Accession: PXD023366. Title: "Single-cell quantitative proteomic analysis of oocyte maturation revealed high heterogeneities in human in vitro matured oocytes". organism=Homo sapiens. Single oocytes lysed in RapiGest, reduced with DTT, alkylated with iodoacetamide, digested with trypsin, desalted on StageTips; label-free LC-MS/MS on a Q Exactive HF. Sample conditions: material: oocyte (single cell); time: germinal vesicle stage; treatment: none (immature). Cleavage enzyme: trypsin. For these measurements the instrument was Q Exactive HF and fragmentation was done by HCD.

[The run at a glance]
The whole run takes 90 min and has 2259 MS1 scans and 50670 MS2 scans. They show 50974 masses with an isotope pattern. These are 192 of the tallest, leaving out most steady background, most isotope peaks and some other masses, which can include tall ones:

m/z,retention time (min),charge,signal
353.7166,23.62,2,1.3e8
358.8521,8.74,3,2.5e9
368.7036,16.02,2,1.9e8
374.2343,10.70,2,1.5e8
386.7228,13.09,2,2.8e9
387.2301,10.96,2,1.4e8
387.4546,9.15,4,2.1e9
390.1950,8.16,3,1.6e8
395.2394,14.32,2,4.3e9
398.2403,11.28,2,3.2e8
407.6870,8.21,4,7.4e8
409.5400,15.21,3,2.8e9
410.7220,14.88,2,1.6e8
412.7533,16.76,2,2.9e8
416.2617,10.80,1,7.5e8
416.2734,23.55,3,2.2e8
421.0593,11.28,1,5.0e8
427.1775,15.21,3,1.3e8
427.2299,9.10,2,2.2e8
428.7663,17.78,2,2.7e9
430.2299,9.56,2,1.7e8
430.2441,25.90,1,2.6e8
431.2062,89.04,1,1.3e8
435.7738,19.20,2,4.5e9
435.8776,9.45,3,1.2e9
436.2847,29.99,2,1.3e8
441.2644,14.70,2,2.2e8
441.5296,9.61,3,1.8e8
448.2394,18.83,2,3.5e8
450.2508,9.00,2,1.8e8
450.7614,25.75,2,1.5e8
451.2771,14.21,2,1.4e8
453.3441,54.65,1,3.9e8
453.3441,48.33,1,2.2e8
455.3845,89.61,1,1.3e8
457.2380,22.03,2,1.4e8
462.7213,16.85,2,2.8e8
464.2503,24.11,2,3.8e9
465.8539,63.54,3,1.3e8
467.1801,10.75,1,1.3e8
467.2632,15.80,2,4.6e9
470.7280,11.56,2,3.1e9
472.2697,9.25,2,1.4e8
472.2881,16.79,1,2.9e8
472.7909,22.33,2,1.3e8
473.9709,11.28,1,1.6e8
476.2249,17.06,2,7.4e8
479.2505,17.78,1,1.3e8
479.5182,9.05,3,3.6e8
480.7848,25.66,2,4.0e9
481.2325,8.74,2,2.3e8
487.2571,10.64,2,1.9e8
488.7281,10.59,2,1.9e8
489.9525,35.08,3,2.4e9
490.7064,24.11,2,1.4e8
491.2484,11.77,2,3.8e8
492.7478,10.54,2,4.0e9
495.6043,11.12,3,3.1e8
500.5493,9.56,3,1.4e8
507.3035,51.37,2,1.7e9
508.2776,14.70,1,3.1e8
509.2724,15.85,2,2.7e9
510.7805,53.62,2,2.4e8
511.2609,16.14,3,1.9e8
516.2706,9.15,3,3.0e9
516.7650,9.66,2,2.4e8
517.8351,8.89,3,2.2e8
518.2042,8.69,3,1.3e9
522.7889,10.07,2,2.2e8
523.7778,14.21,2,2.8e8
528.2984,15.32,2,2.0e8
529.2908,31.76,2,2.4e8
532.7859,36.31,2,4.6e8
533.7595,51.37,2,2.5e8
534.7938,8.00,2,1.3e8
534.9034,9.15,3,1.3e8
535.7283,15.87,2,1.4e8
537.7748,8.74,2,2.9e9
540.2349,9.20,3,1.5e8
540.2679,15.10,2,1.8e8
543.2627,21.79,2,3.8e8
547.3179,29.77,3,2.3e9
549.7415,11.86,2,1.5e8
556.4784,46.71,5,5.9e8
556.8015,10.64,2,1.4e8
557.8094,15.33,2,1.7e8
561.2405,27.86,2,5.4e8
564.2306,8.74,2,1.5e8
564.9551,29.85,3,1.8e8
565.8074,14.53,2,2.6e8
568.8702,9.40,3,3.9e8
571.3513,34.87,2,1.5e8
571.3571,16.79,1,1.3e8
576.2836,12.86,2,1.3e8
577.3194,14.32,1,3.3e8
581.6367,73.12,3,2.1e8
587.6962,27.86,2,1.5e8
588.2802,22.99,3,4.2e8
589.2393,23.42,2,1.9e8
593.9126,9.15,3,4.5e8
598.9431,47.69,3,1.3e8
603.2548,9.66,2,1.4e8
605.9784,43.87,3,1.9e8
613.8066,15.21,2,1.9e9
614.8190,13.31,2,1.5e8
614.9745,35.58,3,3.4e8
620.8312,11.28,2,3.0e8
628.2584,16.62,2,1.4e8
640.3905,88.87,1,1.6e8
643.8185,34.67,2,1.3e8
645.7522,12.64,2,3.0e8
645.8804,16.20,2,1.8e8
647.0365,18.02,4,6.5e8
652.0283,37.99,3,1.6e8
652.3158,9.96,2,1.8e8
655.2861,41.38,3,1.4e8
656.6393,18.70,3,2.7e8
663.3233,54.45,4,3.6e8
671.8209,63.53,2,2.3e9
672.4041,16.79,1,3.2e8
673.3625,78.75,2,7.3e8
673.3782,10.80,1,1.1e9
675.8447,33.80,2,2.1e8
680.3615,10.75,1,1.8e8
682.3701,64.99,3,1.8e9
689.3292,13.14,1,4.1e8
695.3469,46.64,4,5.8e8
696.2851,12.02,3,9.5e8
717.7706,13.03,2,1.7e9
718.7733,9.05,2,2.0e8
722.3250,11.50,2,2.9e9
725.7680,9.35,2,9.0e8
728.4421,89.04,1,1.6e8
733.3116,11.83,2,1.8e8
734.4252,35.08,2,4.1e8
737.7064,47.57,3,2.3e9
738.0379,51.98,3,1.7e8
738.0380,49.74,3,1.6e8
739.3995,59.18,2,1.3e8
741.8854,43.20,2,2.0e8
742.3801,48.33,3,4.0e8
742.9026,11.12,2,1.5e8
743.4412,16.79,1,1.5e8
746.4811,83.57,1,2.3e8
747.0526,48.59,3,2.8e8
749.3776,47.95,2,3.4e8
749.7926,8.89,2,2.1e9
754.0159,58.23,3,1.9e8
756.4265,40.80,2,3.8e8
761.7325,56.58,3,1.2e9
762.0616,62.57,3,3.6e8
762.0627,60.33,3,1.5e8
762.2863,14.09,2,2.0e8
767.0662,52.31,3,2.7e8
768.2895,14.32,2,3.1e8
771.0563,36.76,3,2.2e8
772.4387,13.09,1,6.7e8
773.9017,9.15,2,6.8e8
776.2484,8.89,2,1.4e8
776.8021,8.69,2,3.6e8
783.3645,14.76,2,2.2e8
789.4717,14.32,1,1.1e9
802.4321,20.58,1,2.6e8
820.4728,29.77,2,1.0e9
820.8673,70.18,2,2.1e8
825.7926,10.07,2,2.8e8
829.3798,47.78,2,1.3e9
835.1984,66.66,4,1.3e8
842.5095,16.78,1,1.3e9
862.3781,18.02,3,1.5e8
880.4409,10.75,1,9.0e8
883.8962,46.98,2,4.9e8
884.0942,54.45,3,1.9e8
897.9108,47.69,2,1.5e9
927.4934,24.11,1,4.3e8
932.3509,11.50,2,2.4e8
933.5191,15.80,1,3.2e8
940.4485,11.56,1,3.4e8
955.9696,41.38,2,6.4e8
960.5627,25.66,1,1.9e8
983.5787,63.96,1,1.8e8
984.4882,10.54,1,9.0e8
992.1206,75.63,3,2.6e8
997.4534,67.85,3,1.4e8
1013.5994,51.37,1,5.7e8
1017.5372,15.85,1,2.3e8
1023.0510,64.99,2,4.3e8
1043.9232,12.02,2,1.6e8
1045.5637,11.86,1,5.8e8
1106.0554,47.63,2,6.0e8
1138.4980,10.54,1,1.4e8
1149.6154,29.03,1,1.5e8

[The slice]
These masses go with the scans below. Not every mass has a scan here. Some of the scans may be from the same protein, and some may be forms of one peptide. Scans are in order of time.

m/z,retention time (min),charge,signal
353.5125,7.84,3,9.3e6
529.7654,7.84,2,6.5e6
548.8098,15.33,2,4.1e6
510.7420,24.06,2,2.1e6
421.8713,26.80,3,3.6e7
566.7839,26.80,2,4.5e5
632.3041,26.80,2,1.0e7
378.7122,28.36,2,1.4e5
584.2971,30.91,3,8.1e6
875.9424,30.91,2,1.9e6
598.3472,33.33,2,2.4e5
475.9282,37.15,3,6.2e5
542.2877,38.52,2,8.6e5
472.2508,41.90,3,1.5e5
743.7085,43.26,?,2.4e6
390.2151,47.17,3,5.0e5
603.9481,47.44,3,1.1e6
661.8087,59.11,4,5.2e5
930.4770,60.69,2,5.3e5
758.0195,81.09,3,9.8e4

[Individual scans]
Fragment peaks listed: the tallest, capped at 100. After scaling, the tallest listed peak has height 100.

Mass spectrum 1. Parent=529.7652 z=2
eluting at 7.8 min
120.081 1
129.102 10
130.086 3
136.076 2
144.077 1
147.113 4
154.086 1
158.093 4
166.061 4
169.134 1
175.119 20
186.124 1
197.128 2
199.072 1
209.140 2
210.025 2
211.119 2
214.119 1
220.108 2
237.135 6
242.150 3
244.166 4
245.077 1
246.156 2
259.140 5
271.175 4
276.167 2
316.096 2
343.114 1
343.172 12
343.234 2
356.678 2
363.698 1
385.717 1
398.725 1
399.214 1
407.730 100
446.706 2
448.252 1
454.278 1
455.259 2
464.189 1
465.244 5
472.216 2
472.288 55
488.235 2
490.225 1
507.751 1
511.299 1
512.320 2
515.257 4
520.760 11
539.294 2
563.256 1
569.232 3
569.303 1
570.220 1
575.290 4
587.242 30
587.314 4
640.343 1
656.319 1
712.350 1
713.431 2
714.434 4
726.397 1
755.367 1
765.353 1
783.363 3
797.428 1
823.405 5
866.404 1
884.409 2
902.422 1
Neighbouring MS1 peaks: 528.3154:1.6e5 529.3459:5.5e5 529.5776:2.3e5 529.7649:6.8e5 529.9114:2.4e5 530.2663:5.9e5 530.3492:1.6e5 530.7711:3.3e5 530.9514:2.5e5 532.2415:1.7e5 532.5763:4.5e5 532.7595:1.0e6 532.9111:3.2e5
Fragment assignments: [(407.73, "y7++"), (472.29, "y4"), (587.24, "b5"), (175.12, "y1"), (343.17, "DAR internal"), (520.76, "p-H2O++"), (259.14, "y2-NH3"), (465.24, "y8++"), (587.31, "y5"), (158.09, "y1-NH3"), (569.23, "b5-H2O"), (783.36, "b7"), (276.17, "y2"), (884.41, "b8"), (197.13, "PV internal"), (472.22, "b4"), (455.26, "y4-NH3"), (755.37, "a7"), (866.40, "b8-H2O"), (245.08, "b2"), (797.43, "y7-NH3"), (398.73, "y7-H2O++"), (569.30, "y5-H2O"), (570.22, "b5-NH3"), (399.21, "y7-NH3++"), (454.28, "y4-H2O"), (363.70, "y6-NH3++"), (765.35, "b7-H2O"), (169.13, "PV-CO internal")]
Likeliest peptide: EDARDPVTR
Probability correct: 0.99
Protein: KH domain-containing protein 3 (KHDC3L, Q587J8)

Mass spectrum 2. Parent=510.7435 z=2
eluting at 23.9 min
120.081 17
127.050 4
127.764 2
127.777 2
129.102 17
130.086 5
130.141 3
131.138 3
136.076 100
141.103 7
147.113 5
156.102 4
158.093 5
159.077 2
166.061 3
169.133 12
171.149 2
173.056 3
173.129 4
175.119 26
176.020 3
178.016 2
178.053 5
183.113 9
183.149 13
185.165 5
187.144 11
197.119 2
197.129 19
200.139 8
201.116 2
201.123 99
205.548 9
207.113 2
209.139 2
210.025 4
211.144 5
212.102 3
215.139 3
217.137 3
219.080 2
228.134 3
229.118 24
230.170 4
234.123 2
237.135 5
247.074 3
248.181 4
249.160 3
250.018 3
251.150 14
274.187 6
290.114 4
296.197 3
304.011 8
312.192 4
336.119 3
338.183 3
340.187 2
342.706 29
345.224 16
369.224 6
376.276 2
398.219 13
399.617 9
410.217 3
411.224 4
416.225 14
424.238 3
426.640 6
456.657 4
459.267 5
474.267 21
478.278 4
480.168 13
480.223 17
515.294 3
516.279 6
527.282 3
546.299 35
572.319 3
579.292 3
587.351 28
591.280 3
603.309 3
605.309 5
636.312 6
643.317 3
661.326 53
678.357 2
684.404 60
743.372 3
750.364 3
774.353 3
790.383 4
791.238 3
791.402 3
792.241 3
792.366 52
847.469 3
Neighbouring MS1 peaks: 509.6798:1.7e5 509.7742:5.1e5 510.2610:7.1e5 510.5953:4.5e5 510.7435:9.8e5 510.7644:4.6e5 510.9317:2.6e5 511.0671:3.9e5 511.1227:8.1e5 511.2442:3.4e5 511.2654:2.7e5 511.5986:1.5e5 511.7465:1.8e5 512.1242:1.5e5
Fragment assignments: [(201.12, "a2"), (661.33, "y6"), (792.37, "y7"), (546.30, "y5"), (175.12, "y1"), (229.12, "b2"), (345.22, "y3"), (459.27, "y4"), (158.09, "y1-NH3"), (643.32, "y6-H2O"), (774.35, "y7-H2O")]
Likeliest peptide: DLMDSNGIR
Probability correct: 0.99
Protein: DnaJ homolog subfamily C member 13 (DNAJC13, O75165)
Likely also present: GDYPLEAVR (2+, m/z 510.26): b2 173.06, y2 274.19, b3 336.12, y4 474.27, y5 587.35, y6 684.40, y7 847.47

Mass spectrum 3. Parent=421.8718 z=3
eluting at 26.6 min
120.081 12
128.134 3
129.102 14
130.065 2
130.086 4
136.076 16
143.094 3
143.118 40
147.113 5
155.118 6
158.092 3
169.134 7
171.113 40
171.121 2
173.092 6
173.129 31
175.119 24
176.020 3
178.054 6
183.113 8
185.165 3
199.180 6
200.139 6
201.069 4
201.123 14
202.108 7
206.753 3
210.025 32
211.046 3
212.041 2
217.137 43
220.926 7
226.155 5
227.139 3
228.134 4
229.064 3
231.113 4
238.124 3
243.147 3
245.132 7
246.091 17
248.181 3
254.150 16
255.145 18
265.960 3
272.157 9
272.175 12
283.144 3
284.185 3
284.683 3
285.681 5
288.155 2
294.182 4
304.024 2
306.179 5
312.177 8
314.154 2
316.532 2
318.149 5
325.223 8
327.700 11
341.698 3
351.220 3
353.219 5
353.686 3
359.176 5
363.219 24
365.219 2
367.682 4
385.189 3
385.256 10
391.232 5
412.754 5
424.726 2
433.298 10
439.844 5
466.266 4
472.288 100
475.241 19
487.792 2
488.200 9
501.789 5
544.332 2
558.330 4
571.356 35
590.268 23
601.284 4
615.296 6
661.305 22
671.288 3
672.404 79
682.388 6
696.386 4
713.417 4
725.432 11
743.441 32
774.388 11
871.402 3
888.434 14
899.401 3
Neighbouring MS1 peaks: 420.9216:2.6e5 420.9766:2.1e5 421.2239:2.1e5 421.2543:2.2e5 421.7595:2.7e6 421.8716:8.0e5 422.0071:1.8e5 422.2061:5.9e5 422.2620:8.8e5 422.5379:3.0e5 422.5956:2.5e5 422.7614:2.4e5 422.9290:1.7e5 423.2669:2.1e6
Fragment assignments: [(217.14, "a2"), (175.12, "y1"), (590.27, "y4"), (661.31, "y5"), (475.24, "y3"), (136.08, "imm(Y)"), (888.43, "y7"), (774.39, "y6"), (312.18, "y2"), (245.13, "b2"), (871.40, "y7-NH3"), (238.12, "y3++"), (158.09, "y1-NH3")]
Likeliest peptide: MIMNLADYHR
Probability correct: 0.99
Protein: KH domain-containing protein 3 (KHDC3L, Q587J8)
Likely also present: VATVSLPR (2+, m/z 421.76): b2 171.11, y3 385.26, y4 472.29, y5 571.36, y6 672.40, y7 743.44

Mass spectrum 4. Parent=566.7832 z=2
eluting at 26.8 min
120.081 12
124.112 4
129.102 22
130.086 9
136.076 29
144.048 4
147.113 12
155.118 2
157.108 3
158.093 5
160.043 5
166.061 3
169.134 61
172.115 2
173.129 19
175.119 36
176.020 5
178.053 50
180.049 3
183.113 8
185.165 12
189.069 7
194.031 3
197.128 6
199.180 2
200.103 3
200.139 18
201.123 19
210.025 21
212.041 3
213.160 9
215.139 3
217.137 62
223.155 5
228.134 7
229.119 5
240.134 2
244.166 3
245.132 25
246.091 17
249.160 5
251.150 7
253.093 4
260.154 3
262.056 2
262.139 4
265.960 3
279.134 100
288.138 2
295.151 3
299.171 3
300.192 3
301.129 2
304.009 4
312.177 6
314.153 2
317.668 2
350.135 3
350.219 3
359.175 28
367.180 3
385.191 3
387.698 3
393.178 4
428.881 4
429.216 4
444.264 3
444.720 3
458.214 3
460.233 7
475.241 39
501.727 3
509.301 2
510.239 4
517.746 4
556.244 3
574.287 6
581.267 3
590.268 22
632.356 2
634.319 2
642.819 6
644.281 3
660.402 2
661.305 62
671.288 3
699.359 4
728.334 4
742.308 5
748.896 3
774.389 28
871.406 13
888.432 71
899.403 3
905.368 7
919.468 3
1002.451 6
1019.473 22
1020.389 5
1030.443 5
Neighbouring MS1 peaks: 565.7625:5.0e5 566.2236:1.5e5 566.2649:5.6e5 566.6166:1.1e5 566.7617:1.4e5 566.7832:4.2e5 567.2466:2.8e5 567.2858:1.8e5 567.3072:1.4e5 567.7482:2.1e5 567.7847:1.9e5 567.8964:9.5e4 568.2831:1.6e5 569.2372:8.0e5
Relative to scan 3, the neutral mass is about 131.04 Da lighter. The two peak together, so the shorter may have broken off the longer in the ion source. Shared peaks include scan 3's y1, y2, y3, y4, y5, y6 and y7.
Fragment assignments: [(888.43, "y7"), (217.14, "a2"), (661.31, "y5"), (475.24, "y3"), (175.12, "y1"), (136.08, "imm(Y)"), (774.39, "y6"), (359.18, "b3"), (245.13, "b2"), (590.27, "y4"), (1019.47, "y8"), (200.14, "NL-CO internal"), (246.09, "MN internal"), (871.41, "y7-NH3"), (228.13, "NL internal"), (1002.45, "y8-NH3"), (312.18, "y2"), (158.09, "y1-NH3"), (510.24, "y8++"), (350.14, "ADY internal"), (444.72, "y7++"), (458.21, "y3-NH3"), (644.28, "y5-NH3"), (157.11, "y1-H2O"), (295.15, "y2-NH3"), (387.70, "y6++"), (299.17, "NLA internal"), (501.73, "y8-NH3++"), (301.13, "YH internal")]
Likeliest peptide: IMNLADYHR
Probability correct: 0.99
Protein: KH domain-containing protein 3 (KHDC3L, Q587J8)

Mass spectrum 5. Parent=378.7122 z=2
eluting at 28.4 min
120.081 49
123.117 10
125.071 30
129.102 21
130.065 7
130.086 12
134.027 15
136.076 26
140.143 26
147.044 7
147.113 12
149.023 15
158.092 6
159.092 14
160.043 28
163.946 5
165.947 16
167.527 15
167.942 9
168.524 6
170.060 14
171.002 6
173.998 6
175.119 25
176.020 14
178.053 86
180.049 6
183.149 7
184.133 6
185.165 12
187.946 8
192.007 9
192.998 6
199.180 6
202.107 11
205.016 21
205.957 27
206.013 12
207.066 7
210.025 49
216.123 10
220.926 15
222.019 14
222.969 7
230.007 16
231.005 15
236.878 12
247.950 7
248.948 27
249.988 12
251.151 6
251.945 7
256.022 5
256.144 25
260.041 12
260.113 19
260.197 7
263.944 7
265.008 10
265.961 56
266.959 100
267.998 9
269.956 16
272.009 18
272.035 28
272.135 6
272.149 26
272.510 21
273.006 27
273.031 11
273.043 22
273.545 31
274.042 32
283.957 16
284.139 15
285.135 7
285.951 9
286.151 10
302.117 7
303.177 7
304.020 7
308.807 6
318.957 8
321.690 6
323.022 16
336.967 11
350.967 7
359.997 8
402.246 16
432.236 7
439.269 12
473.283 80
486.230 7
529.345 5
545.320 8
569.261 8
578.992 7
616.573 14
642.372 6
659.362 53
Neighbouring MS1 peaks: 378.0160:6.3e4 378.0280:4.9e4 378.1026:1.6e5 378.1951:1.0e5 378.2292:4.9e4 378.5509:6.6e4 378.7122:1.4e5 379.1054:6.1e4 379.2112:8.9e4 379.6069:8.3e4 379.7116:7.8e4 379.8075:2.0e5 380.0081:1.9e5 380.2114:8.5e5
Fragment assignments: [(473.28, "y5"), (659.36, "y6"), (175.12, "y1"), (256.14, "a2"), (402.25, "y4"), (284.14, "b2"), (159.09, "imm(W)"), (286.15, "y3-NH3"), (303.18, "y3"), (158.09, "y1-NH3")]
Likeliest peptide: PWAVAGR
Probability correct: 0.98
Protein: Saccharopine dehydrogenase-like oxidoreductase (SCCPDH, Q8NBX0)

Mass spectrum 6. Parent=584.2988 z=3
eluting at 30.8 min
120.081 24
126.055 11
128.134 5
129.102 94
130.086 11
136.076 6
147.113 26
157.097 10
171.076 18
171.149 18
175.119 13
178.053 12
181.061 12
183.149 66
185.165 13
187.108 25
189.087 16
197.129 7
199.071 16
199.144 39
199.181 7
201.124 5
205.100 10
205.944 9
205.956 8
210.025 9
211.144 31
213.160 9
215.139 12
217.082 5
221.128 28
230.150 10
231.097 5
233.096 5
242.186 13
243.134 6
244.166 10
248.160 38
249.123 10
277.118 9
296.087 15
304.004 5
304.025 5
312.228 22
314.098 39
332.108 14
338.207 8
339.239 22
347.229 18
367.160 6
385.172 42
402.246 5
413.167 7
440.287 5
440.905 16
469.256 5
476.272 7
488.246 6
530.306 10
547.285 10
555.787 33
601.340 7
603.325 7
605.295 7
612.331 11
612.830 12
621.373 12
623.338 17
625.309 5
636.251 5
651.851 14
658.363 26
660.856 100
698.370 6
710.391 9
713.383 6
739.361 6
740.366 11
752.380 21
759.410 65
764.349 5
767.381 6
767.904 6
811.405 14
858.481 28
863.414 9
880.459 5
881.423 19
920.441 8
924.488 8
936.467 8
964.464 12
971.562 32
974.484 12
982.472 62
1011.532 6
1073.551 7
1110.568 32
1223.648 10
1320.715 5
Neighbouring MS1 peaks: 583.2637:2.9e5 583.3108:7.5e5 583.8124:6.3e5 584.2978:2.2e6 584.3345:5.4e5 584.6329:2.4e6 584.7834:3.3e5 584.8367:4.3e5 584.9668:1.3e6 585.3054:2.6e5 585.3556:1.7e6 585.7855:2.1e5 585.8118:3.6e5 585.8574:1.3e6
Fragment assignments: [(660.86, "y11++"), (129.10, "y1-H2O"), (982.47, "y8"), (314.10, "b3-H2O"), (248.16, "y2"), (555.79, "y9++"), (1110.57, "y9"), (147.11, "y1"), (120.08, "imm(F)"), (339.24, "PLK internal"), (752.38, "y6"), (881.42, "y7"), (347.23, "y3"), (623.34, "y5"), (189.09, "a2"), (199.07, "b2-H2O"), (651.85, "y11-H2O++"), (332.11, "b3"), (964.46, "y8-H2O"), (612.83, "y10++ 13C"), (612.33, "y10++"), (130.09, "y1-NH3"), (230.15, "y2-H2O"), (1223.65, "y10"), (863.41, "y7-H2O"), (710.39, "y12++"), (603.33, "y10-H2O++"), (413.17, "b4-H2O"), (476.27, "y4"), (698.37, "PLKTEE internal"), (767.90, "y13++"), (217.08, "b2"), (440.29, "PLKT internal"), (1320.72, "y11")]
Likeliest peptide: ESDVPLKTEEFEVTK
Probability correct: 0.99
Protein: Myeloid-derived growth factor (MYDGF, Q969H8)

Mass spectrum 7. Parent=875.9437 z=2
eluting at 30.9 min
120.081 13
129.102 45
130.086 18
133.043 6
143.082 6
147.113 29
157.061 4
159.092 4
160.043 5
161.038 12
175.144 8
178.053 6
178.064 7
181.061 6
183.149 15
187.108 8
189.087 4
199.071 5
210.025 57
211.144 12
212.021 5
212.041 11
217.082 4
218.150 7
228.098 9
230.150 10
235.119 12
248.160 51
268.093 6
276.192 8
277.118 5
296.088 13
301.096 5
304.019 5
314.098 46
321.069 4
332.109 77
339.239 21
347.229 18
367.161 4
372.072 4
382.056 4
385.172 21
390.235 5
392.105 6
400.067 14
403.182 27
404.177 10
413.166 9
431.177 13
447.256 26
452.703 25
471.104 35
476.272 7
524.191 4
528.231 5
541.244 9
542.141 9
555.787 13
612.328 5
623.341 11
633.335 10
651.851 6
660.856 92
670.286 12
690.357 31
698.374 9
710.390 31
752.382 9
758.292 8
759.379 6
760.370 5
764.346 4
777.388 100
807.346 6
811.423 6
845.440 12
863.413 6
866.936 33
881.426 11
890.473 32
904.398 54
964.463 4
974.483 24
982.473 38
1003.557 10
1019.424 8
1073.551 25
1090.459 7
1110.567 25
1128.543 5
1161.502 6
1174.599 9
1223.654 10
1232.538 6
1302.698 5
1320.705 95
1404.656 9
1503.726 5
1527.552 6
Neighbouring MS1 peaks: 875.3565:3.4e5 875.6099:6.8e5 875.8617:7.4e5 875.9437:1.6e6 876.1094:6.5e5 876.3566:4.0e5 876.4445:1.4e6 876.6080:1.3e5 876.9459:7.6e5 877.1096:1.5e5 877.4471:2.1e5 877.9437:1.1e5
The same neutral mass as scan 6, at another charge and at about the same time. Recurring here: that scan's y8, y9, y9++, y10, y10++, y11, y11++ and y12++.
Fragment assignments: [(1320.71, "y11"), (660.86, "y11++"), (332.11, "b3"), (248.16, "y2"), (314.10, "b3-H2O"), (129.10, "y1-H2O"), (982.47, "y8"), (866.94, "p-H2O++"), (710.39, "y12++"), (147.11, "y1"), (403.18, "a4"), (1110.57, "y9"), (339.24, "PLK internal"), (130.09, "y1-NH3"), (347.23, "y3"), (183.15, "PL-CO internal"), (120.08, "imm(F)"), (431.18, "b4"), (555.79, "y9++"), (211.14, "PL internal"), (881.43, "y7"), (623.34, "y5"), (230.15, "y2-H2O"), (1223.65, "y10"), (1404.66, "b12"), (752.38, "y6"), (698.37, "PLKTEE internal"), (413.17, "b4-H2O"), (476.27, "y4"), (811.42, "y14++"), (651.85, "y11-H2O++"), (863.41, "y7-H2O"), (612.33, "y10++"), (277.12, "EF internal"), (199.07, "b2-H2O"), (1302.70, "y11-H2O"), (1503.73, "b13"), (1128.54, "b10"), (528.23, "b5"), (964.46, "y8-H2O"), (189.09, "a2"), (217.08, "b2")]
Likeliest peptide: ESDVPLKTEEFEVTK
Probability correct: 0.99
Protein: Myeloid-derived growth factor (MYDGF, Q969H8)

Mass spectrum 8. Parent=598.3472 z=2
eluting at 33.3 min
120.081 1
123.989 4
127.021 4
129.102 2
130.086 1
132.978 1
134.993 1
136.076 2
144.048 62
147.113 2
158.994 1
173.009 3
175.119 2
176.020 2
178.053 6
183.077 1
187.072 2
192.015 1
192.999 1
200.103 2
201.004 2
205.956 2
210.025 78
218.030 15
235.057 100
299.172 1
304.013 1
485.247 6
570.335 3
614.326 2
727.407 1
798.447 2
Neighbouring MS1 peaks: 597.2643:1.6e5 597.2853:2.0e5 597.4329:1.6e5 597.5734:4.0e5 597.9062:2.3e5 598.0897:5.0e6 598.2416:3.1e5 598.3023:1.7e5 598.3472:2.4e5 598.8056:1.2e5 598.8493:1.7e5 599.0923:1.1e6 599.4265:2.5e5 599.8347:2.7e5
Fragment assignments: [(798.45, "y8"), (614.33, "y6"), (175.12, "y1"), (299.17, "b3"), (727.41, "y7")]
Likeliest peptide: AINVALGAPVDR
Probability correct: 0.90
Protein: Uncharacterized aarF domain-containing protein kinase 5 (ADCK5, Q3MIX3)

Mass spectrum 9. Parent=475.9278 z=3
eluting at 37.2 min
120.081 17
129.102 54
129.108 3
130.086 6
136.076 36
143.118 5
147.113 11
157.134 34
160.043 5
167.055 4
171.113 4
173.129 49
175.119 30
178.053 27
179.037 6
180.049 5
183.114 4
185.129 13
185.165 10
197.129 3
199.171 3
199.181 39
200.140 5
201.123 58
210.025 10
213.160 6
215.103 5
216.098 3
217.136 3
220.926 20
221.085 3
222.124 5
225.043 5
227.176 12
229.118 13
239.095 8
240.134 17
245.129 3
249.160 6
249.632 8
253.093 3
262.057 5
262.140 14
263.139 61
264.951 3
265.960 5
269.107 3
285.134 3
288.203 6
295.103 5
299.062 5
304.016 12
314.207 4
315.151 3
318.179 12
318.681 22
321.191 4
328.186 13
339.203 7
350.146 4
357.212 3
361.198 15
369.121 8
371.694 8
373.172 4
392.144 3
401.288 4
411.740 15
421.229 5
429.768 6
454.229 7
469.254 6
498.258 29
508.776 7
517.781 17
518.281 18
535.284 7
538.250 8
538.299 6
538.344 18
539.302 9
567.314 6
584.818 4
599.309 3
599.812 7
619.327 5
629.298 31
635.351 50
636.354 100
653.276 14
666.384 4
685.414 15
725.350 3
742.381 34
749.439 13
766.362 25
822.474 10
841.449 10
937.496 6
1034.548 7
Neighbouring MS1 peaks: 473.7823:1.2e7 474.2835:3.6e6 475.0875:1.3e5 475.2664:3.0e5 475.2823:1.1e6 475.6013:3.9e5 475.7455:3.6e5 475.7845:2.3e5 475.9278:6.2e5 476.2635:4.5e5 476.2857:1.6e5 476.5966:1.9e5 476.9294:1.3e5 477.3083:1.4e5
Fragment assignments: [(742.38, "y5"), (629.30, "y4"), (175.12, "y1"), (498.26, "y3"), (240.13, "b2-H2O"), (361.20, "y2"), (841.45, "y6"), (371.69, "y5++"), (249.63, "y3++"), (339.20, "b3-H2O"), (535.28, "y8++"), (454.23, "b4-H2O"), (567.31, "b5-H2O"), (469.25, "y7-NH3++"), (421.23, "y6++"), (584.82, "y9++"), (666.38, "b6-H2O"), (725.35, "y5-NH3"), (357.21, "b3"), (315.15, "y4++")]
Likeliest peptide: EKVDLVLMHWR
Probability correct: 0.99
Protein: DnaJ homolog subfamily C member 13 (DNAJC13, O75165)

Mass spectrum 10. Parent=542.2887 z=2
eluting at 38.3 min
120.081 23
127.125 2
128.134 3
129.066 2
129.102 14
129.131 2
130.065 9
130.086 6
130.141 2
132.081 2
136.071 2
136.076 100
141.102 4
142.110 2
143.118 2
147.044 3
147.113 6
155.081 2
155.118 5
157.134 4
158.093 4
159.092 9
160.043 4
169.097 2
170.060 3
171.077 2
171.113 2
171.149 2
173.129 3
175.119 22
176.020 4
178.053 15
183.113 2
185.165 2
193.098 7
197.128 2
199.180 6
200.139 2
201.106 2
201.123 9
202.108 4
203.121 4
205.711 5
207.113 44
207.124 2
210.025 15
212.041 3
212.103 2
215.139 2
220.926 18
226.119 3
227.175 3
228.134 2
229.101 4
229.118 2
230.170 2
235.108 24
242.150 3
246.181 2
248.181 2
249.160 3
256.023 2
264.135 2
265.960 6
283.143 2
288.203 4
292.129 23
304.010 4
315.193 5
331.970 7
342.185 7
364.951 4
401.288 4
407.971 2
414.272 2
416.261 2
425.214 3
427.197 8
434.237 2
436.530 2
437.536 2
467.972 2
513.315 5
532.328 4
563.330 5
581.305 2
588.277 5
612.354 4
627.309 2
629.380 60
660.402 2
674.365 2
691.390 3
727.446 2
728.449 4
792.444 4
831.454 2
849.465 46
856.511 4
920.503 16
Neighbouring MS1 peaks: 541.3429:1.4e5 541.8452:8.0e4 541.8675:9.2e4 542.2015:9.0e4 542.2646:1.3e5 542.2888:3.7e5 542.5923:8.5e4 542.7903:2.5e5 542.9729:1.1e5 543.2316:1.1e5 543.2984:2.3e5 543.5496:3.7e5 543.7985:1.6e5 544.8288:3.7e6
Fragment assignments: [(136.08, "imm(Y)"), (629.38, "y5"), (849.47, "y7"), (207.11, "a2"), (235.11, "b2"), (292.13, "b3"), (175.12, "y1"), (920.50, "y8"), (342.19, "PML internal"), (199.18, "LI-CO internal"), (315.19, "y5++"), (288.20, "y2"), (229.10, "PM internal"), (158.09, "y1-NH3"), (612.35, "y5-NH3"), (792.44, "y6"), (401.29, "y3"), (532.33, "y4"), (227.18, "LI internal"), (264.14, "a3"), (201.11, "PM-CO internal"), (129.07, "AG internal")]
Likeliest peptide: YAGYPMLIR
Probability correct: 0.99
Protein: DnaJ homolog subfamily C member 13 (DNAJC13, O75165)

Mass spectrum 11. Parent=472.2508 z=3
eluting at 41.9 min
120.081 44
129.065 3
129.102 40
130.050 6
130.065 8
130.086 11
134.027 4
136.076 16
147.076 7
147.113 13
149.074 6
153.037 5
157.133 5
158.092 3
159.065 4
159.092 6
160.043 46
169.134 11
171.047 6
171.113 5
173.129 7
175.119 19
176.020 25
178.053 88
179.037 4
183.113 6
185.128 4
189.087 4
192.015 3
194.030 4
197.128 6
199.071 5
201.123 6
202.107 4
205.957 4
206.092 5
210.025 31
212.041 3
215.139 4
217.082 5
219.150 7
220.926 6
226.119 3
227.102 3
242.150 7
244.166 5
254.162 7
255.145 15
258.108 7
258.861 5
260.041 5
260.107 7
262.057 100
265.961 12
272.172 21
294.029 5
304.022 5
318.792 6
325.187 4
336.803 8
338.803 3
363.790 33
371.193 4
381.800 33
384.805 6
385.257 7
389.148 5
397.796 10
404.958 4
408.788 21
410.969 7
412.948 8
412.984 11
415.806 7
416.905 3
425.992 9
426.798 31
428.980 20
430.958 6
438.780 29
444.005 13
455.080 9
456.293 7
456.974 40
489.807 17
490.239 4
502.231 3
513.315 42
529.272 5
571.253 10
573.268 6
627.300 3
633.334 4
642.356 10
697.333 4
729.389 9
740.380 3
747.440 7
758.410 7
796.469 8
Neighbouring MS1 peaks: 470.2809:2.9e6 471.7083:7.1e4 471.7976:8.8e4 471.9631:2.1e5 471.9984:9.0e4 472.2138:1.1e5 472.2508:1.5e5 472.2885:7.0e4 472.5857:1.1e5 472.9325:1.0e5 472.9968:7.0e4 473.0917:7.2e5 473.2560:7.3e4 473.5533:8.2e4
Fragment assignments: [(513.32, "y5"), (272.17, "y2"), (175.12, "y1"), (255.15, "y2-NH3"), (642.36, "y6"), (729.39, "y7"), (260.11, "b2"), (456.29, "y4"), (385.26, "y3"), (254.16, "y2-H2O"), (573.27, "b5"), (389.15, "b3"), (158.09, "y1-NH3"), (502.23, "b4")]
Likeliest peptide: MQELALSEGALPR
Probability correct: 0.90
Protein: DnaJ homolog subfamily C member 13 (DNAJC13, O75165)

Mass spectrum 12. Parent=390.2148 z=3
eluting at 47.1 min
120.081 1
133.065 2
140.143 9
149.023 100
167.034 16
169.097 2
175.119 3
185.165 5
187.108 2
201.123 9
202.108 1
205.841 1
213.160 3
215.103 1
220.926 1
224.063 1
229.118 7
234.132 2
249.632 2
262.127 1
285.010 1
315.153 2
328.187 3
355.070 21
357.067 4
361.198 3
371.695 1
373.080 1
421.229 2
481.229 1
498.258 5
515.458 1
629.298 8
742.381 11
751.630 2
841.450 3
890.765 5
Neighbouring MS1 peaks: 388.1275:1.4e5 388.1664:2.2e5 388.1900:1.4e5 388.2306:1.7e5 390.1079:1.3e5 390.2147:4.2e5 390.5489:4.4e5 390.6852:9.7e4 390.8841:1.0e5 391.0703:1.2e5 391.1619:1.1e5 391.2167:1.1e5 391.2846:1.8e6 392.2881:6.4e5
Relative to scan 9, the neutral mass is about 257.14 Da lighter. Recurring here: scan 9's y3, y3++, y4, y4++, y5, y5++, y6 and y6++.
Fragment assignments: [(742.38, "y5"), (629.30, "y4"), (498.26, "y3"), (361.20, "y2"), (841.45, "y6"), (175.12, "y1"), (328.19, "b3"), (187.11, "a2"), (249.63, "y3++"), (315.15, "y4++"), (421.23, "y6++"), (215.10, "b2"), (371.70, "y5++"), (481.23, "y3-NH3")]
Likeliest peptide: VDLVLMHWR
Probability correct: 0.99
Protein: DnaJ homolog subfamily C member 13 (DNAJC13, O75165)

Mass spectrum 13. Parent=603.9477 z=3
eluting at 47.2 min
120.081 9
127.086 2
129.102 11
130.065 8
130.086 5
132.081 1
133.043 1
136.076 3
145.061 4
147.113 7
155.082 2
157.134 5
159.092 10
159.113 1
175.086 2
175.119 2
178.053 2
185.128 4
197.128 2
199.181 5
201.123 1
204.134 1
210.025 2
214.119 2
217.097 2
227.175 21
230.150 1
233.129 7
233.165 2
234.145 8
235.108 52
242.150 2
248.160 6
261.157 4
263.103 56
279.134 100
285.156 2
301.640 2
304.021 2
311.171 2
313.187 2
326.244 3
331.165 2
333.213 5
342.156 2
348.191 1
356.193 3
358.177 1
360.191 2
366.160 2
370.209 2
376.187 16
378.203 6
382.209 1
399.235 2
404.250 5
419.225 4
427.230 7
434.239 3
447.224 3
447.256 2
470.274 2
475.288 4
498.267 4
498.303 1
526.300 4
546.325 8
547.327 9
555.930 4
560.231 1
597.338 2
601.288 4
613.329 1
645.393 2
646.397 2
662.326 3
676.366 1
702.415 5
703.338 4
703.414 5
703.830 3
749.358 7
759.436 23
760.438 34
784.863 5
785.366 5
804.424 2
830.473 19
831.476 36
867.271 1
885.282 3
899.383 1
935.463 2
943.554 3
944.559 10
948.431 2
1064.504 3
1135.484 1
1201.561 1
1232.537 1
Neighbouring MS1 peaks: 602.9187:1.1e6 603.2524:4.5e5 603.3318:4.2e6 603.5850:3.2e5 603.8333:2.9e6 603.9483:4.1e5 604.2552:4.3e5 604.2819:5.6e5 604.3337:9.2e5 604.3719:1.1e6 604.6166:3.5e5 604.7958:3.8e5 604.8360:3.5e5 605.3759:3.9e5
Fragment assignments: [(129.10, "y1-H2O"), (159.09, "imm(W)"), (120.08, "imm(F)"), (547.33, "y4"), (147.11, "y1"), (248.16, "y2"), (785.37, "y12++ 13C"), (784.86, "y12++"), (130.09, "y1-NH3"), (555.93, "y13+++"), (703.34, "y11++"), (601.29, "y9++"), (145.06, "b2"), (136.08, "imm(Y)"), (434.24, "y3"), (1064.50, "y8"), (935.46, "y7"), (804.42, "y6"), (214.12, "a3"), (230.15, "y2-H2O"), (1201.56, "y9"), (676.37, "y5")]
Likeliest peptide: SGPYGFHEMQELWTK
Probability correct: 0.90
Protein: DnaJ homolog subfamily C member 13 (DNAJC13, O75165)
Likely also present: DFLAGGVAAAVSK (2+, m/z 603.33): y2 234.15, b2 263.10, y3 333.21, b3 376.19, y4 404.25, b4 447.22, y5 475.29, y6 546.33, y7 645.39, y8 702.42, y9 759.44, y10 830.47, y11 943.55

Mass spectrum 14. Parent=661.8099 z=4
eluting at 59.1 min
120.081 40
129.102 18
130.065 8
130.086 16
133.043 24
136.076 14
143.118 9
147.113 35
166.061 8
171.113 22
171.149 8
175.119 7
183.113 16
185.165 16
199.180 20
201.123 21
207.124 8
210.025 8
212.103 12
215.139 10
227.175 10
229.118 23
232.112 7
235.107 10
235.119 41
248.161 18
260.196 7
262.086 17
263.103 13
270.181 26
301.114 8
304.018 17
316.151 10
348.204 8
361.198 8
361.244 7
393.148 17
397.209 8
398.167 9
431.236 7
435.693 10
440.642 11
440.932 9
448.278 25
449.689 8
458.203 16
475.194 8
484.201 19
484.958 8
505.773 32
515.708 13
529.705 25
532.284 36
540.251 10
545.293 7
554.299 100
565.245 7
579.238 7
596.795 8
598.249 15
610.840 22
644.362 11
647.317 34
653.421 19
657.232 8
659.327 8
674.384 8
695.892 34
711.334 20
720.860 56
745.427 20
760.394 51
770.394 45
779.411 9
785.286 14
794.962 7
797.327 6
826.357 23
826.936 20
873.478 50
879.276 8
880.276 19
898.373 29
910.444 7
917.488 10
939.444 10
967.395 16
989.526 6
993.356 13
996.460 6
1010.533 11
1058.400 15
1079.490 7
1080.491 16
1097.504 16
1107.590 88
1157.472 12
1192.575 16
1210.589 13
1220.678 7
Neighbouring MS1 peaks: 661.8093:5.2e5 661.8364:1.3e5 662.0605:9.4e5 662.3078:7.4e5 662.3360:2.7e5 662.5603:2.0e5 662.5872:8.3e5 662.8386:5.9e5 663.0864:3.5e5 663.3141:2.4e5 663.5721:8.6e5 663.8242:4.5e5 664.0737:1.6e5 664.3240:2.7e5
Fragment assignments: [(720.86, "y12++"), (770.39, "y13++"), (120.08, "imm(F)"), (147.11, "y1"), (229.12, "b2"), (201.12, "a2"), (826.94, "y14++"), (129.10, "y1-H2O"), (130.09, "y1-NH3"), (136.08, "imm(Y)"), (879.28, "b8"), (260.20, "y2"), (361.24, "y3")]
Likeliest peptide: LDPNGEAEILVFGRPSYQEDTIK with an iron(III) ion in place of three protons (+52.911 Da); the site is not settled
Probability correct: 0.40
Alternative assignments: something unlisted, probability 0.60
Protein: KH domain-containing protein 3 (KHDC3L, Q587J8), if the peptide is right

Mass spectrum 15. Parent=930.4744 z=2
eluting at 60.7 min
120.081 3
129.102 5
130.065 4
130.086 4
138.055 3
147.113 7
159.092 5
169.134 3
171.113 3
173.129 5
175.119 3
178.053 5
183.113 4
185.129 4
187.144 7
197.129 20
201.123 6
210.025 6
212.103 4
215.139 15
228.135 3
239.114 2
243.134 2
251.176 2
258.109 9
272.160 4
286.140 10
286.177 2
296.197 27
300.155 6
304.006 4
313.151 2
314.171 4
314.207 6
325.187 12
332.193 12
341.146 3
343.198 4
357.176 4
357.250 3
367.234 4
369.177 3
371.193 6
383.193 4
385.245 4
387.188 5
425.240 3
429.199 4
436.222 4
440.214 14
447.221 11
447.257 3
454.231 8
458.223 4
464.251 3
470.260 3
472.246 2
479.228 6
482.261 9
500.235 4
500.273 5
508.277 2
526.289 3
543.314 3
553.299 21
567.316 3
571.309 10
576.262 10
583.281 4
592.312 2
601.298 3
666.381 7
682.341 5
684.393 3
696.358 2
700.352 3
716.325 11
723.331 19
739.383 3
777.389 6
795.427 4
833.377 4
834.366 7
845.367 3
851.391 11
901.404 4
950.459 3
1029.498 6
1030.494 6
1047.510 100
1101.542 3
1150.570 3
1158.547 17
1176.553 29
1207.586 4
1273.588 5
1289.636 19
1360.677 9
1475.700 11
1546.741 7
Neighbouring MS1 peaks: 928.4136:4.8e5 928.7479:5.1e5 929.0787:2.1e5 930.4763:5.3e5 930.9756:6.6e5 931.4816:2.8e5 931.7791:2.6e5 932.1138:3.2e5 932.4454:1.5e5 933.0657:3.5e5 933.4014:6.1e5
Fragment assignments: [(1047.51, "y9"), (1176.55, "y10"), (296.20, "b3-H2O"), (553.30, "b6-H2O"), (197.13, "b2-H2O"), (1289.64, "y11"), (723.33, "y6"), (1158.55, "y10-H2O"), (215.14, "b2"), (332.19, "y3"), (325.19, "PVQ internal"), (1475.70, "y13"), (716.33, "PVQFED internal"), (447.22, "y4"), (851.39, "y7"), (576.26, "y5"), (286.14, "VAD internal"), (571.31, "b6"), (1360.68, "y12"), (258.11, "ADA internal"), (482.26, "b5-H2O"), (454.23, "EPVQ internal"), (1546.74, "y14"), (834.37, "y7-NH3"), (187.14, "a2"), (147.11, "y1"), (666.38, "b7-H2O"), (371.19, "ADAL internal"), (1030.49, "y9-NH3"), (314.21, "b3"), (201.12, "TV internal"), (300.16, "DAL internal"), (1029.50, "y9-H2O"), (173.13, "TV-CO internal"), (500.27, "b5"), (129.10, "y1-H2O"), (387.19, "TVAD internal"), (367.23, "b4-H2O"), (385.25, "b4"), (833.38, "y7-H2O"), (183.11, "TV-H2O internal"), (272.16, "TVA internal"), (429.20, "DALE internal"), (314.17, "ALE internal"), (185.13, "AL internal"), (130.09, "y1-NH3"), (357.18, "VADA internal"), (795.43, "b8-H2O"), (601.30, "PVQFE internal"), (684.39, "b7"), (357.25, "a4"), (120.08, "imm(F)"), (950.46, "y8"), (228.14, "VQ internal"), (171.11, "VA internal"), (543.31, "a6"), (243.13, "LE internal")]
Likeliest peptide: LTVADALEPVQFEDGQK
Probability correct: 0.99
Protein: cAMP-dependent protein kinase type I-alpha regulatory subunit (PRKAR1A, P10644)

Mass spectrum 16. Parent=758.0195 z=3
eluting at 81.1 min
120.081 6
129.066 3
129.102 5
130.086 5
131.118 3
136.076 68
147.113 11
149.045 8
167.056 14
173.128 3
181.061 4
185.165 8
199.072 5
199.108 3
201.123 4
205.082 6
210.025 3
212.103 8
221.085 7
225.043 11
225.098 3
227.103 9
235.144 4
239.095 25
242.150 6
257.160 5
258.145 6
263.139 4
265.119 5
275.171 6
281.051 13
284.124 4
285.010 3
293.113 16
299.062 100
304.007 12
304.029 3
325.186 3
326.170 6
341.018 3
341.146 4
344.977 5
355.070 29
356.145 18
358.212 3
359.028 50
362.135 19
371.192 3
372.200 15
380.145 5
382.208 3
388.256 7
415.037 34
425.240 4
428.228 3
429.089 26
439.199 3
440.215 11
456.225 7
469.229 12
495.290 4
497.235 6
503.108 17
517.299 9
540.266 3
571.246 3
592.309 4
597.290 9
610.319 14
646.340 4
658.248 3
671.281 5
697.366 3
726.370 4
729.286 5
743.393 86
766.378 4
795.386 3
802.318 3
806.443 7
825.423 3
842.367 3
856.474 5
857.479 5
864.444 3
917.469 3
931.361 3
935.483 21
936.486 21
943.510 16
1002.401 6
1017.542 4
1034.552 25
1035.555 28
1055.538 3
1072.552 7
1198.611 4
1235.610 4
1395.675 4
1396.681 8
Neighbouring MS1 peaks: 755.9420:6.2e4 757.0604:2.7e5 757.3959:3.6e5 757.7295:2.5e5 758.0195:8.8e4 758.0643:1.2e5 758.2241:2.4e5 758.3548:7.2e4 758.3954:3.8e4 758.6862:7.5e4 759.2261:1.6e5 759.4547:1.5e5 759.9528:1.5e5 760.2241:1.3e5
Fragment assignments: [(1002.40, "b9"), (205.08, "y2"), (120.08, "imm(F)"), (671.28, "b6"), (802.32, "b7"), (571.25, "y5-H2O"), (931.36, "b8")]
Likeliest peptide: IC[Carbamidomethyl]PQDGMEAIPNPFIQQQDA
Probability correct: 0.55
Alternative assignments: something unlisted, probability 0.45
Protein: U6 snRNA-associated Sm-like protein LSm7 (LSM7, Q9UK45), if the peptide is right

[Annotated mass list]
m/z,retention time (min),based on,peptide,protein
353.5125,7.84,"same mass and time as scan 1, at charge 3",EDARDPVTR,KHDC3L
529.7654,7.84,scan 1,EDARDPVTR,KHDC3L
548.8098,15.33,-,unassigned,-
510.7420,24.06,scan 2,DLMDSNGIR,DNAJC13
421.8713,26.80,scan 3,MIMNLADYHR,KHDC3L
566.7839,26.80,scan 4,IMNLADYHR,KHDC3L
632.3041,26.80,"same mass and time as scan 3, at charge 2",MIMNLADYHR,KHDC3L
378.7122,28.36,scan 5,PWAVAGR,SCCPDH
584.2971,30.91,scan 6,ESDVPLKTEEFEVTK,MYDGF
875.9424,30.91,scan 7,ESDVPLKTEEFEVTK,MYDGF
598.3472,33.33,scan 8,AINVALGAPVDR,ADCK5
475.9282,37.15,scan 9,EKVDLVLMHWR,DNAJC13
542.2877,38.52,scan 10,YAGYPMLIR,DNAJC13
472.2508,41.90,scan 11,MQELALSEGALPR,DNAJC13
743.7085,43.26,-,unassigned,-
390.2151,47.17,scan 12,VDLVLMHWR,DNAJC13
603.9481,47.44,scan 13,SGPYGFHEMQELWTK,DNAJC13
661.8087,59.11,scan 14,"LDPNGEAEILVFGRPSYQEDTIK and an iron(III) ion in place of three protons (+52.911 Da), position not fixed by the fragments (only a guess)","KHDC3L, if the peptide is right"
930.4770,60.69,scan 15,LTVADALEPVQFEDGQK,PRKAR1A
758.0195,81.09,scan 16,IC[Carbamidomethyl]PQDGMEAIPNPFIQQQDA (uncertain),"LSM7, if the peptide is right"

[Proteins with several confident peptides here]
- Scans 1, 3 and 4: 3 peptides of KH domain-containing protein 3 (KHDC3L, Q587J8). These scans cover residues 102-111 and 208-216 of its 217 residues. Scan 14 may belong here too.
- Scans 2, 9, 10, 11, 12 and 13: 6 peptides of DnaJ homolog subfamily C member 13 (DNAJC13, O75165). These scans cover residues 600-612, 717-727, 929-937, 986-1000 and 1392-1400 of its 2243 residues.